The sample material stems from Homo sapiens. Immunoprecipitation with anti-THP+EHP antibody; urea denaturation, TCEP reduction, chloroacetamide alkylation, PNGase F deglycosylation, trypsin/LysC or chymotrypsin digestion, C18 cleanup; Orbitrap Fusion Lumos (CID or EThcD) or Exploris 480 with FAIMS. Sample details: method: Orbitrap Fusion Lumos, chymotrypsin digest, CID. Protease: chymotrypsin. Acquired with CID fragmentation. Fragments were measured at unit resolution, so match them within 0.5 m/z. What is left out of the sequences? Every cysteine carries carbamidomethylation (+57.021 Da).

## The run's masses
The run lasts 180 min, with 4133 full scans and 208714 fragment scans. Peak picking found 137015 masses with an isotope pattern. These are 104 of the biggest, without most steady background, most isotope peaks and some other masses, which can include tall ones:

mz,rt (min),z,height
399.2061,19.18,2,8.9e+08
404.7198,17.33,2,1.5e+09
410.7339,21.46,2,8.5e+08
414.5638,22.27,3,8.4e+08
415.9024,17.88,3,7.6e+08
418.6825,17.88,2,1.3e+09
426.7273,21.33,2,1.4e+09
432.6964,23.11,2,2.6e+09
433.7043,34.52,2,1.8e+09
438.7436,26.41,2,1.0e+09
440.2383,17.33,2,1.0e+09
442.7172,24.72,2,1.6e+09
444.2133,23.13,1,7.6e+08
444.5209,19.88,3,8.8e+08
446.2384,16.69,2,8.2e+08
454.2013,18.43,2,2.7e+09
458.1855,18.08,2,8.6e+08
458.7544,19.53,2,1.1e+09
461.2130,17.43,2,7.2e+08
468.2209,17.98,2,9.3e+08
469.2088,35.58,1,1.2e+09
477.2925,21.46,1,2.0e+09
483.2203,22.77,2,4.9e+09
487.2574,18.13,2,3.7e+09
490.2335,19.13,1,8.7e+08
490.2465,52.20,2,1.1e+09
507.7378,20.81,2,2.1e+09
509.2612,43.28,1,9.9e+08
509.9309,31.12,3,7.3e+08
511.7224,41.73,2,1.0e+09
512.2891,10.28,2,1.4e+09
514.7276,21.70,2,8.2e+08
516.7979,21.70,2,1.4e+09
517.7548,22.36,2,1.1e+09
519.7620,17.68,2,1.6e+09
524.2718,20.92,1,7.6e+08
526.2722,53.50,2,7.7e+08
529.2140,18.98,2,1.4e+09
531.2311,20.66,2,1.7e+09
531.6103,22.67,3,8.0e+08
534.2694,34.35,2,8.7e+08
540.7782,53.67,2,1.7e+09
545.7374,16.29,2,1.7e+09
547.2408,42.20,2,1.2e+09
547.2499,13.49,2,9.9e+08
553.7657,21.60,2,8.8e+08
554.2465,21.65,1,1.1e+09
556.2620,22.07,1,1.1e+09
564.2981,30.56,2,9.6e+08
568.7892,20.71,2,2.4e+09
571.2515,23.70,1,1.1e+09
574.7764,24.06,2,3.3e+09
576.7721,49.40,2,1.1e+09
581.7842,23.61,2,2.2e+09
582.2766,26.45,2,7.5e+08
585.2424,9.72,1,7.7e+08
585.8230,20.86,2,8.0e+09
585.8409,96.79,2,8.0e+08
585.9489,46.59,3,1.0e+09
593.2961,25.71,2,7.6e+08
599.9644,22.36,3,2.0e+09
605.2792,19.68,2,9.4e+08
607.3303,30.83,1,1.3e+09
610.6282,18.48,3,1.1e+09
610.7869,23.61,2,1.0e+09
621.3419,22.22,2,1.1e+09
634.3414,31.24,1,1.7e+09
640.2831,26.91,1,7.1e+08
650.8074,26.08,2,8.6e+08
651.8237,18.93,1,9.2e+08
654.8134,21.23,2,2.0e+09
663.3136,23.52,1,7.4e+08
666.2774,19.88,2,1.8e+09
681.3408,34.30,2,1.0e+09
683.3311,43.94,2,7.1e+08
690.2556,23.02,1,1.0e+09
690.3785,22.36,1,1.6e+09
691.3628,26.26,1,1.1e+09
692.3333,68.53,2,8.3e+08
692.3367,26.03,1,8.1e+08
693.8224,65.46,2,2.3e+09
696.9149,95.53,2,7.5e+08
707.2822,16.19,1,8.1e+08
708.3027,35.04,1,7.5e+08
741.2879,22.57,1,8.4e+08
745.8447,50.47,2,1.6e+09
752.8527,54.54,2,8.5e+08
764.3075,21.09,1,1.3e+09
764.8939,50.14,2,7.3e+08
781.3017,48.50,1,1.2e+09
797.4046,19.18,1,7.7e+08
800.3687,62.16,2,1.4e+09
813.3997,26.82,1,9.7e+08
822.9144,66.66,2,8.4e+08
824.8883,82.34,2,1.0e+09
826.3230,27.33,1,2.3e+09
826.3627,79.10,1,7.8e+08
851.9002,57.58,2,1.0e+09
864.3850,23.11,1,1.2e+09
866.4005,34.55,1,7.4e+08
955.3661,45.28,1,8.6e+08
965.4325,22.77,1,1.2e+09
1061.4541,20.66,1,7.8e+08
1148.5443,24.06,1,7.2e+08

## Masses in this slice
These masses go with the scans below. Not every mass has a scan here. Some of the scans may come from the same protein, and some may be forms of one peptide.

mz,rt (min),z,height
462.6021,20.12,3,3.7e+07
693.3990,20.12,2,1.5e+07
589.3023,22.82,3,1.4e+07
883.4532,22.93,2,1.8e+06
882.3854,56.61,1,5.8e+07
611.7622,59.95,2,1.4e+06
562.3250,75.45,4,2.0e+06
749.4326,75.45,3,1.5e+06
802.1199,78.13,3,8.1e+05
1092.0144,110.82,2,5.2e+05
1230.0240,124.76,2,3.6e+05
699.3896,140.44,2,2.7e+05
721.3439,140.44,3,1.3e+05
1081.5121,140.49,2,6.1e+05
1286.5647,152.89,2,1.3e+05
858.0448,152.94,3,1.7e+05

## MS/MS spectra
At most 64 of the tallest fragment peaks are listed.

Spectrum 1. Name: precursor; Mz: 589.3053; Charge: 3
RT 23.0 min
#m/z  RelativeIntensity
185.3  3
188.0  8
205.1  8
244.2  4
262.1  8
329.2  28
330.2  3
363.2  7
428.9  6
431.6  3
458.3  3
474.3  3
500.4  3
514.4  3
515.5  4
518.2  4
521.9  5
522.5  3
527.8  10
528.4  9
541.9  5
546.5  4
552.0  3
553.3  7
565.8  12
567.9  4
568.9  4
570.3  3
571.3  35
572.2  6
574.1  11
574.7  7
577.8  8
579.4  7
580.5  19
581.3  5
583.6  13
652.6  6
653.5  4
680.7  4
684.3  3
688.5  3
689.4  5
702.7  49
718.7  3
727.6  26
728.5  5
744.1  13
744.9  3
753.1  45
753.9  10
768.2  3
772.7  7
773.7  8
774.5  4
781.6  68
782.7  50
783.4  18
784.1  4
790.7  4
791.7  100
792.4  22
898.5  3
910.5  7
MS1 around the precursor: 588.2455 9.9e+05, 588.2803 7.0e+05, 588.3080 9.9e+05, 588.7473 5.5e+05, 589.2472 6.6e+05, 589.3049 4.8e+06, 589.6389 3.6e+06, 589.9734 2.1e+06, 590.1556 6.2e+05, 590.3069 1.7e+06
Putative peptide: AIQTRGGPEKHEVTGW
Confidence: 99%
Marked peaks: b2 = 185.3 | y1 = 205.1 | y2 = 262.1 | y8^3+ = 329.2 | y3 = 363.2 | y9^2+ = 541.9 | b5-17 = 553.3 | y15^3+ = 565.8 | prec-18^3+ = 583.6 | b7 = 684.3 | b13^2+ = 702.7 | y13^2+ = 727.6 | b14-18^2+ = 744.1 | b14^2+ = 753.1 | b15^2+ = 781.6 | y14^2+ = 791.7 | b9 = 910.5

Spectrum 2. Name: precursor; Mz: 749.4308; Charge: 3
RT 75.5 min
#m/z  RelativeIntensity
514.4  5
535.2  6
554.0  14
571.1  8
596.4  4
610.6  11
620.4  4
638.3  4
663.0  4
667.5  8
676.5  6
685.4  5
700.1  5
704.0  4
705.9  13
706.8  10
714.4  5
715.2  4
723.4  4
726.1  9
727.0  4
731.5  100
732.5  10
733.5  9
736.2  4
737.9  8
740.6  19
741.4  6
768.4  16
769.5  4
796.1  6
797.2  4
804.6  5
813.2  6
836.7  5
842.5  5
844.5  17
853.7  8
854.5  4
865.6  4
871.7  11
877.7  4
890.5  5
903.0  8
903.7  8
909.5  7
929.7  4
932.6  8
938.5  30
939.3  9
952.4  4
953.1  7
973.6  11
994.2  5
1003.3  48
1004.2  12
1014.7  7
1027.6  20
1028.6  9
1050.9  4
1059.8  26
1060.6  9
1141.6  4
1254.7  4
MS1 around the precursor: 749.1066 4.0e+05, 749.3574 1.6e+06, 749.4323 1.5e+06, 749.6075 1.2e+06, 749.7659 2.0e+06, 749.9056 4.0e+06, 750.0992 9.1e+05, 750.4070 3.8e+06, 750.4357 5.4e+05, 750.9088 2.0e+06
Putative peptide: KITVVDALHEIPVKKGEGAEL
Confidence: 99%
Marked peaks: y10^2+ = 514.4 | b10^2+ = 554.0 | b11^2+ = 610.6 | y7-18 = 685.4 | y13^2+ = 704.0 | b20^3+ = 705.9 | y15^2+ = 796.1 | b15^2+ = 836.7 | y16-18^2+ = 844.5 | y16^2+ = 853.7 | y17^2+ = 903.0 | b17^2+ = 929.7 | y19^2+ = 1003.3 | y10 = 1027.6 | y10 isotope = 1028.6 | y20^2+ = 1059.8

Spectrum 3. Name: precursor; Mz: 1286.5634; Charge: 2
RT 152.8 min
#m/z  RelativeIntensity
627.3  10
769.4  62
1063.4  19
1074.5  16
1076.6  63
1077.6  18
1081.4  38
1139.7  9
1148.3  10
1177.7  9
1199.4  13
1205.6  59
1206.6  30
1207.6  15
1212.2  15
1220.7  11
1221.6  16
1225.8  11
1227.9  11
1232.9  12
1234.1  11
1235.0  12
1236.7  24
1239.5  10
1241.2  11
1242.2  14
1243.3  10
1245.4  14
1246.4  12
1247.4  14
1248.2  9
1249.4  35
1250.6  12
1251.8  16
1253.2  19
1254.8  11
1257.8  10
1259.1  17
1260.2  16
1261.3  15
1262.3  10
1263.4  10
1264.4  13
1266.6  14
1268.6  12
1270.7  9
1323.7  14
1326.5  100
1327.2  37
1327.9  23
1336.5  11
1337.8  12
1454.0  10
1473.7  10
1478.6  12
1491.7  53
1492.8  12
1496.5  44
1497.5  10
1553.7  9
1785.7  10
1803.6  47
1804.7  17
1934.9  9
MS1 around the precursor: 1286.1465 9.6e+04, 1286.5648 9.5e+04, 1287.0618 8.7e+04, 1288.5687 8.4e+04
Putative peptide: SSSDTCGPCEPASCPPLPPLGCLL
Confidence: 90%
Marked peaks: y7 = 769.4 | b10-18 = 1063.4 | y10 = 1076.6 | y10 isotope = 1077.6 | b10 = 1081.4 | y11 = 1236.7 | b12 = 1249.4 | y12 = 1323.7 | b13 = 1336.5 | b14-18 = 1478.6 | y14 = 1491.7 | y14 isotope = 1492.8 | b14 = 1496.5 | b14 isotope = 1497.5 | b17-18 = 1785.7 | b17 = 1803.6 | b17 isotope = 1804.7 | y18 = 1934.9

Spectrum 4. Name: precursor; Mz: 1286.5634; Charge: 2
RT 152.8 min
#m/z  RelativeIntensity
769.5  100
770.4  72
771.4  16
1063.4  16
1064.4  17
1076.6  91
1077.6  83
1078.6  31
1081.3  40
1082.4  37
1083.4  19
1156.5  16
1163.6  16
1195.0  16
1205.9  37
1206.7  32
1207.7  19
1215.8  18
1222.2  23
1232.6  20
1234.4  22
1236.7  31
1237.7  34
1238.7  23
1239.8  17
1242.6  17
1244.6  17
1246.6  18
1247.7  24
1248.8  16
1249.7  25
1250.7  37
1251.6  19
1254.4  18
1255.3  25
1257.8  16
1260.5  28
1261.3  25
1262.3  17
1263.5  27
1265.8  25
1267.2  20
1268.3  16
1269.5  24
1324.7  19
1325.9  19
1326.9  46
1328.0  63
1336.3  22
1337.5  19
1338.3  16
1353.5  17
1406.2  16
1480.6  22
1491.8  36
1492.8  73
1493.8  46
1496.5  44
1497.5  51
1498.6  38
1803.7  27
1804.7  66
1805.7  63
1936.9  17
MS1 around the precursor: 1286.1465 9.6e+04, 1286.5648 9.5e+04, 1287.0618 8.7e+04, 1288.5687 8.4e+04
Same precursor as scan 3 and at about the same time. The peaks in common include that scan's b10, b13, b14, b17, y7, y10, y11 and y14.
Putative peptide: SSSDTCGPCEPASCPPLPPLGCLL
Confidence: 60%
Marked peaks: y7 = 769.5 | b10-18 = 1063.4 | b10-17 = 1064.4 | y10 = 1076.6 | b10 = 1081.3 | y11 = 1236.7 | b13 = 1336.3 | b13 isotope = 1337.5 | y14 = 1491.8 | b14 = 1496.5 | b14 isotope = 1497.5 | b17 = 1803.7

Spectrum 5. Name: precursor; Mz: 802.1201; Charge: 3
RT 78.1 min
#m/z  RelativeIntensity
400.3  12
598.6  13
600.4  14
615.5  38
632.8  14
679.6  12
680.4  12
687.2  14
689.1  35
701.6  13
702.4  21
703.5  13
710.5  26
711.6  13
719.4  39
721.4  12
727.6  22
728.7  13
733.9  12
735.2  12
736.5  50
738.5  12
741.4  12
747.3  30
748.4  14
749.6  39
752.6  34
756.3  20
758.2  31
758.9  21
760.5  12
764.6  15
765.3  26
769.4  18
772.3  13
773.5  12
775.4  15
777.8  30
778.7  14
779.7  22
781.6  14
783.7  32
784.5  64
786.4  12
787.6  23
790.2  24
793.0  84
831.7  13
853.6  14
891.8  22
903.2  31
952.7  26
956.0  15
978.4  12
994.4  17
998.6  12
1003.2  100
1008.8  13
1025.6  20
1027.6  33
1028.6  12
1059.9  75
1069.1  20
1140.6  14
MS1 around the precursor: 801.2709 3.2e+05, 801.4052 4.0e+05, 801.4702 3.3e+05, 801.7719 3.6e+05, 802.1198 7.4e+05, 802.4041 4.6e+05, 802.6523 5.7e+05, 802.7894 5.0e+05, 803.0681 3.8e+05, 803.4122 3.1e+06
Compared with scan 2, this peptide measures about 158.07 Da heavier. Recurring here: that scan's y10, y16^2+, y17^2+, y19^2+ and y20^2+. Shifted by that mass, divided by the ion's charge: scan 2's b10^2+ to 632.8 (b12^2+ here), b17^2+ to 1008.8 (b19^2+ here).
Putative peptide: SAKITVVDALHEIPVKKGEGAEL
Confidence: 99%
Marked peaks: b4 = 400.3 | b6 = 600.4 | b12^2+ = 632.8 | y21^3+ = 749.6 | y14^2+ = 760.5 | y16^2+ = 853.6 | y17^2+ = 903.2 | y18^2+ = 952.7 | b10 = 998.6 | y19^2+ = 1003.2 | b19^2+ = 1008.8 | y10 = 1027.6 | y10 isotope = 1028.6 | y20^2+ = 1059.9 | y11 = 1140.6

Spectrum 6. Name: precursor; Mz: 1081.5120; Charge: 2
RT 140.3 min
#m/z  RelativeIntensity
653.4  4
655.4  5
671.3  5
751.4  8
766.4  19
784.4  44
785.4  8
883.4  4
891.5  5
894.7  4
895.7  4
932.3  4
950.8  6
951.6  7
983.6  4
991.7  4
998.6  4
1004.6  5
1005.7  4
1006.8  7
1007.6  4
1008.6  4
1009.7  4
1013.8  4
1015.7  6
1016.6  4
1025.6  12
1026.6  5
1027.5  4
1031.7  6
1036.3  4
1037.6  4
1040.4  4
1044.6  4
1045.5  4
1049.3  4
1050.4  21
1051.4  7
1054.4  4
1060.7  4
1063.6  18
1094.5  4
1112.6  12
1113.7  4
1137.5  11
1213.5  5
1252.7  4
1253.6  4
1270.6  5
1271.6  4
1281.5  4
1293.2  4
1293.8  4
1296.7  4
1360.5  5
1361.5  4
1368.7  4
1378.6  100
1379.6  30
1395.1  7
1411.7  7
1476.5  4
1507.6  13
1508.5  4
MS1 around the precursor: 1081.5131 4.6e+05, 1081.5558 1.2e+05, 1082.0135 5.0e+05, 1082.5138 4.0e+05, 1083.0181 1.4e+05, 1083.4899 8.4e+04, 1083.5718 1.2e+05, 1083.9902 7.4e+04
Putative peptide: TLLDVLEPGSSPSDPTDTGNF
Confidence: 90%
Marked peaks: b6 = 655.4 | y7 = 751.4 | b7-18 = 766.4 | b7 = 784.4 | b7 isotope = 785.4 | b10 = 1025.6 | b10 isotope = 1026.6 | y10 = 1050.4 | y10 isotope = 1051.4 | b11-18 = 1094.5 | b11 = 1112.6 | b11 isotope = 1113.7 | y11 = 1137.5 | y13 = 1281.5 | b13 = 1296.7 | y14 = 1378.6 | y14 isotope = 1379.6 | b14 = 1411.7 | y15 = 1507.6 | y15 isotope = 1508.5

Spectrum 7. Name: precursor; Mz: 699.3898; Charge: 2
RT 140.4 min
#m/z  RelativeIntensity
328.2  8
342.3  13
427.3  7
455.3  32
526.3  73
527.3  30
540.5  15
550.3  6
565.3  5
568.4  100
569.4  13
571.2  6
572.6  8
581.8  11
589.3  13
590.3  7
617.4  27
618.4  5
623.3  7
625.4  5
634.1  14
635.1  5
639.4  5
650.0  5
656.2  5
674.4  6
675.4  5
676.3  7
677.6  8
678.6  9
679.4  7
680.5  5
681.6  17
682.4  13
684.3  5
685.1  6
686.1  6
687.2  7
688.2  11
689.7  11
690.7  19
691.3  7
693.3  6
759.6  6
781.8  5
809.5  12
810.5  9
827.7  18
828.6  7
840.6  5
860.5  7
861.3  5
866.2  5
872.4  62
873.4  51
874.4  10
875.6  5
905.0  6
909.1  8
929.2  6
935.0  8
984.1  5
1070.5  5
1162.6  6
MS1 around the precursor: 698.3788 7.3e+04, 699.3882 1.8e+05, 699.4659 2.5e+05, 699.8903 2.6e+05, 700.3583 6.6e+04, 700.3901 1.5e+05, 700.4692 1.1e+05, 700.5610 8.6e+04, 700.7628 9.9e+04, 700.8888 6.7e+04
Putative peptide: LSCEVIGIPTPVL
Confidence: 90%
Marked peaks: y3 = 328.2 | y5 = 526.3 | y5 isotope = 527.3 | b5-18 = 571.2 | b5 = 589.3 | b5 isotope = 590.3 | y6 = 639.4 | a6 = 674.4 | b6-18 = 684.3 | prec-18^2+ = 690.7 | y8 = 809.5 | b8 = 872.4 | b10 = 1070.5

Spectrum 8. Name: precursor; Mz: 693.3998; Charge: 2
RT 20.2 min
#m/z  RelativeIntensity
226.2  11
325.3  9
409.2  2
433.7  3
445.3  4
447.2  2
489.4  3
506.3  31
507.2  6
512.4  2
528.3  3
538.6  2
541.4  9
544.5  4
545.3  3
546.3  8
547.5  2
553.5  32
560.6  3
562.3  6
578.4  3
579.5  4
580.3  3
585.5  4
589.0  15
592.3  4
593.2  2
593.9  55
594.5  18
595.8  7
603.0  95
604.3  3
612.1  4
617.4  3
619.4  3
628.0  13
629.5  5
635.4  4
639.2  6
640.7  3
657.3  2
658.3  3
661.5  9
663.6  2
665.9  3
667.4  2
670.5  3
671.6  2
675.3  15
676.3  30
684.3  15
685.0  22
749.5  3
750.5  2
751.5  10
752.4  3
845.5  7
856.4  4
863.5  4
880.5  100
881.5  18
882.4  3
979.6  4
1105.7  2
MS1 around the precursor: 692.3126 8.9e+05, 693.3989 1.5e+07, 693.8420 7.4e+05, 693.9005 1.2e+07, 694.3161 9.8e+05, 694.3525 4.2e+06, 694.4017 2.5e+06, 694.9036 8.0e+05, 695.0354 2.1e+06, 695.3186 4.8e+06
Putative peptide: KARGQPLEPKVY
Confidence: 99%
Marked peaks: y3 = 409.2 | y4 = 506.3 | y4 isotope = 507.2 | b5 = 541.4 | b10^2+ = 553.5 | y10^2+ = 593.9 | b11^2+ = 603.0 | y5-18 = 617.4 | y5 = 635.4 | prec-18^2+ = 684.3 | b7 = 751.5 | b7 isotope = 752.4 | y7 = 845.5 | b8-17 = 863.5 | b8 = 880.5 | b8 isotope = 881.5 | b10 = 1105.7

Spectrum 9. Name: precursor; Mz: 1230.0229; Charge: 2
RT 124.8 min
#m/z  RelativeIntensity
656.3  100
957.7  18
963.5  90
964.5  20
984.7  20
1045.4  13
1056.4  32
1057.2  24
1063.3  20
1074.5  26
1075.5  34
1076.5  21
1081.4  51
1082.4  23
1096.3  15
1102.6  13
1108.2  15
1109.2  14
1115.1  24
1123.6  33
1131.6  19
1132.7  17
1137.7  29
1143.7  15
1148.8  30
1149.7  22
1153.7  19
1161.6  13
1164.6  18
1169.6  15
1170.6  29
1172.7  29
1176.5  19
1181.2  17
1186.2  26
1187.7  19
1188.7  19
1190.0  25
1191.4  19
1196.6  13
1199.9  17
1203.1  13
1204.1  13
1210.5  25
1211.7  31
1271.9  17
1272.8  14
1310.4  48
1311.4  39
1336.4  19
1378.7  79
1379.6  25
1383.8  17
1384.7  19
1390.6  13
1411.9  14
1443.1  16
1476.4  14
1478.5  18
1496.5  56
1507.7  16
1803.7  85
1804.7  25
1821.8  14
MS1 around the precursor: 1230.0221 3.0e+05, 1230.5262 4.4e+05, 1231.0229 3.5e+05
Against scan 3, this peptide measures about 113.08 Da lighter. Recurring here: scan 3's b10, b13, b14 and b17. Shifted by that mass: scan 3's y7 to 656.3 (y6 here), y10 to 963.5 (y9 here), y11 to 1123.6 (y10 here), y12 to 1210.5 (y11 here), y14 to 1378.7 (y13 here).
Putative peptide: SSSDTCGPCEPASCPPLPPLGCL
Confidence: 90%
Marked peaks: y6 = 656.3 | y9 = 963.5 | y9 isotope = 964.5 | b10-18 = 1063.3 | b10 = 1081.4 | b10 isotope = 1082.4 | y10 = 1123.6 | y11 = 1210.5 | b13 = 1336.4 | y13 = 1378.7 | y13 isotope = 1379.6 | b14-18 = 1478.5 | b14 = 1496.5 | y14 = 1507.7 | b17 = 1803.7 | b17 isotope = 1804.7 | y17 = 1821.8

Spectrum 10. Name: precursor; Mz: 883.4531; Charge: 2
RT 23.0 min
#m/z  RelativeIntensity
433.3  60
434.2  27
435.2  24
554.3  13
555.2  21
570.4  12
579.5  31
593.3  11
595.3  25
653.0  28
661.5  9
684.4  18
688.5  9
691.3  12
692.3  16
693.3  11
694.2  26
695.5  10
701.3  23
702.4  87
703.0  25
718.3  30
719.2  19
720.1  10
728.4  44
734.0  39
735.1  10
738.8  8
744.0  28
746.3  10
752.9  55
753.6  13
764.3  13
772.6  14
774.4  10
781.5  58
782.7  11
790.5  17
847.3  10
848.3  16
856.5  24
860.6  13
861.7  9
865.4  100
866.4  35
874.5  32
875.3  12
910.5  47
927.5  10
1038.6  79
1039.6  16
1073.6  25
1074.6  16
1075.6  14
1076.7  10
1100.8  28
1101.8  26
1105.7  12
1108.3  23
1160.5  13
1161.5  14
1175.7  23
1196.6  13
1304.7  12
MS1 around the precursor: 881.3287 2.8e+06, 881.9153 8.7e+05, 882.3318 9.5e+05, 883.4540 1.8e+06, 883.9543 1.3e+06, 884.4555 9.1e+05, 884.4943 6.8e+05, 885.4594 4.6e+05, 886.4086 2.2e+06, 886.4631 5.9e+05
The same neutral mass as scan 1, in a different charge state and at about the same time. Recurring here: scan 1's b7, b9, b13^2+ and b14^2+.
Putative peptide: AIQTRGGPEKHEVTGW
Confidence: 99%
Marked peaks: b5 = 570.4 | b7 = 684.4 | b13^2+ = 702.4 | y6 = 728.4 | b14^2+ = 752.9 | b8 = 781.5 | y7 = 856.5 | prec-18^2+ = 874.5 | b9 = 910.5 | b10 = 1038.6 | b10 isotope = 1039.6 | b11 = 1175.7 | y11 = 1196.6 | b12 = 1304.7

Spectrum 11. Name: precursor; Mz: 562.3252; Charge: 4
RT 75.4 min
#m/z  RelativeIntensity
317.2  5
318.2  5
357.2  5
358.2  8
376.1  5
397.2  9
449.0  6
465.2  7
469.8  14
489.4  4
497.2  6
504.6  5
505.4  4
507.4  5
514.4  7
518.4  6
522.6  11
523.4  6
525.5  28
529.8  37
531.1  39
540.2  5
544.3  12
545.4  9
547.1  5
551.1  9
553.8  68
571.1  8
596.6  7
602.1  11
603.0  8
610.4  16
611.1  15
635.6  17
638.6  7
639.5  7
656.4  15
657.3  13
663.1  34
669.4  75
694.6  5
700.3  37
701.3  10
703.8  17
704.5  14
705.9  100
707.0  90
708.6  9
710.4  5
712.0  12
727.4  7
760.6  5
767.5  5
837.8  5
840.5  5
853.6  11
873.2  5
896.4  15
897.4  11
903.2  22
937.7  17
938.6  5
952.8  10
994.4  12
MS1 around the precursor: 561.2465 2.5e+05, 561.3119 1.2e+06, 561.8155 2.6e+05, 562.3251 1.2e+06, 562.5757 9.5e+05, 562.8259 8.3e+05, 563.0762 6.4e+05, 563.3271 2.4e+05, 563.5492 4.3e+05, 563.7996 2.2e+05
The same neutral mass as scan 2, in a different charge state and at about the same time. The peaks in common include scan 2's b10^2+, b11^2+, b20^3+, y10^2+, y13^2+, y16^2+ and y17^2+.
Putative peptide: KITVVDALHEIPVKKGEGAEL
Confidence: 99%
Marked peaks: y13^3+ = 469.8 | b9^2+ = 489.4 | y10^2+ = 514.4 | y5 = 518.4 | y15^3+ = 531.1 | b10^2+ = 553.8 | b11^2+ = 610.4 | y12^2+ or y18^3+ = 635.6 | b6 = 656.4 | b19^3+ = 663.1 | y19^3+ = 669.4 | y13^2+ = 703.8 | b20^3+ = 705.9 | b13^2+ = 708.6 | b7-17 = 710.4 | b7 = 727.4 | y14^2+ = 760.6 | b8 = 840.5 | y16^2+ = 853.6 | y17^2+ = 903.2 | y18^2+ = 952.8

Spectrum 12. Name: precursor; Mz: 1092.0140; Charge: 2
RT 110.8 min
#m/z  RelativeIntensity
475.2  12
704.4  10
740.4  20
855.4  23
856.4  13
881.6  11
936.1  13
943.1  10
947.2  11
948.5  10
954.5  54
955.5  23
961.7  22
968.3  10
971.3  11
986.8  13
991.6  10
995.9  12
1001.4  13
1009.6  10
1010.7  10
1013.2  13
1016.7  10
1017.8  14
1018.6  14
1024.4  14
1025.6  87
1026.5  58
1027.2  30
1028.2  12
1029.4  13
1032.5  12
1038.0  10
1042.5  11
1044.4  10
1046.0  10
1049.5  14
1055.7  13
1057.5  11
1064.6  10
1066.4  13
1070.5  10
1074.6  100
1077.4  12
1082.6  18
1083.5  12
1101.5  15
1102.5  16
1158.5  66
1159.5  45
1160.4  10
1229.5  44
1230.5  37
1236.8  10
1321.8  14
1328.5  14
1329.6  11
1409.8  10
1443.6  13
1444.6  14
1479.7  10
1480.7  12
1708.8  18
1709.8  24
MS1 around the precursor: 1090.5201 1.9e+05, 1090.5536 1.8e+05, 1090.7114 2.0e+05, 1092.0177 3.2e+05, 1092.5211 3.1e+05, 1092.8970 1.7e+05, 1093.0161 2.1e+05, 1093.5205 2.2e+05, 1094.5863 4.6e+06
Putative peptide: NQERIVDVAGPGGWNDPDML
Confidence: 99%
Marked peaks: y4 = 475.2 | y6 = 704.4 | b6 = 740.4 | b7 = 855.4 | b7 isotope = 856.4 | b8 = 954.5 | b8 isotope = 955.5 | b9 = 1025.6 | b9 isotope = 1026.5 | b10-18 = 1064.6 | b10 = 1082.6 | b10 isotope = 1083.5 | y10 = 1101.5 | y11 = 1158.5 | y11 isotope = 1159.5 | y12 = 1229.5 | y12 isotope = 1230.5 | b12 = 1236.8 | y13 = 1328.5 | y13 isotope = 1329.6 | y14 = 1443.6 | y14 isotope = 1444.6 | b14 = 1479.7 | b14 isotope = 1480.7 | b16 = 1708.8 | b16 isotope = 1709.8

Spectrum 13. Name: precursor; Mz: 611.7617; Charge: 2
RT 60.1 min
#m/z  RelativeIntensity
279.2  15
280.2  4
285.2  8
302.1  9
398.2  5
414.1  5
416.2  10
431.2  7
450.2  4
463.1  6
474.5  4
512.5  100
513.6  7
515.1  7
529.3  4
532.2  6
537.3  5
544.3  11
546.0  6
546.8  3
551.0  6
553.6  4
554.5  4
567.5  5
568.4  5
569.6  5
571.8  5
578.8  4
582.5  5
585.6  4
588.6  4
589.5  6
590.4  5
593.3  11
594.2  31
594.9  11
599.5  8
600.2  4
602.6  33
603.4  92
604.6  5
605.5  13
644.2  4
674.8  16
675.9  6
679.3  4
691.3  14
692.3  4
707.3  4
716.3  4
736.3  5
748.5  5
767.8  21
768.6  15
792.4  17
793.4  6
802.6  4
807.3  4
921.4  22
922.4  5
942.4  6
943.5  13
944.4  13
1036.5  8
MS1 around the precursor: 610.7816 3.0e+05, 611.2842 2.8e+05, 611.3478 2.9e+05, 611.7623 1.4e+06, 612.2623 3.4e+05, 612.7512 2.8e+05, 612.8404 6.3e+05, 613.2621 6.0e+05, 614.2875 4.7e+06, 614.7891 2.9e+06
Putative peptide: WN[+0.9840]ETFQHPY
Confidence: 99%
Marked peaks: y2 = 279.2 | b2-17 = 285.2 | b2 = 302.1 | y3-18 = 398.2 | b3-17 = 414.1 | y3 = 416.2 | b3 = 431.2 | b8-18^2+ = 512.5 | b4-17 = 515.1 | b4 = 532.2 | y4 = 544.3 | prec-18^2+ = 602.6 | b5 = 679.3 | y5 = 691.3 | y5 isotope = 692.3 | y6 = 792.4 | y6 isotope = 793.4 | b6 = 807.3 | y7 = 921.4 | y7 isotope = 922.4 | y8 = 1036.5

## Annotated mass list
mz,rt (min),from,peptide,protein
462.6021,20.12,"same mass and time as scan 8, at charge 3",KARGQPLEPKVY,-
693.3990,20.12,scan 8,KARGQPLEPKVY,-
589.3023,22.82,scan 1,AIQTRGGPEKHEVTGW,IGFBP7
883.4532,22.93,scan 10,AIQTRGGPEKHEVTGW,IGFBP7
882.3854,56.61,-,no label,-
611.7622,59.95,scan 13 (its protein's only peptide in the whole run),WN[+0.9840]ETFQHPY,KREMEN1 (rests on one peptide)
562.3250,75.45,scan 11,KITVVDALHEIPVKKGEGAEL,IGFBP7
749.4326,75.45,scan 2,KITVVDALHEIPVKKGEGAEL,IGFBP7
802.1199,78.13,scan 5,SAKITVVDALHEIPVKKGEGAEL,IGFBP7
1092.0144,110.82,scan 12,NQERIVDVAGPGGWNDPDML,GLA
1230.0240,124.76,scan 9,SSSDTCGPCEPASCPPLPPLGCL,IGFBP7
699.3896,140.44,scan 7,LSCEVIGIPTPVL,IGFBP7
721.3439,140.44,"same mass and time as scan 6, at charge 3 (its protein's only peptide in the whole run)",TLLDVLEPGSSPSDPTDTGNF,GSDMA (rests on one peptide)
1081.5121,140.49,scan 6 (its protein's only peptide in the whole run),TLLDVLEPGSSPSDPTDTGNF,GSDMA (rests on one peptide)
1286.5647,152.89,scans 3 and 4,SSSDTCGPCEPASCPPLPPLGCLL,IGFBP7
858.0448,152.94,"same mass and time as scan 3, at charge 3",SSSDTCGPCEPASCPPLPPLGCLL,IGFBP7

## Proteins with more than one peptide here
- Scans 1, 2, 3, 5, 7, 9, 10 and 11: 6 peptides of Insulin-like growth factor-binding protein 7 (IGFBP7, Q16270). These scans cover residues 27-50, 179-191, 217-232 and 260-282 of its 282 residues. Scan 4 may belong here too.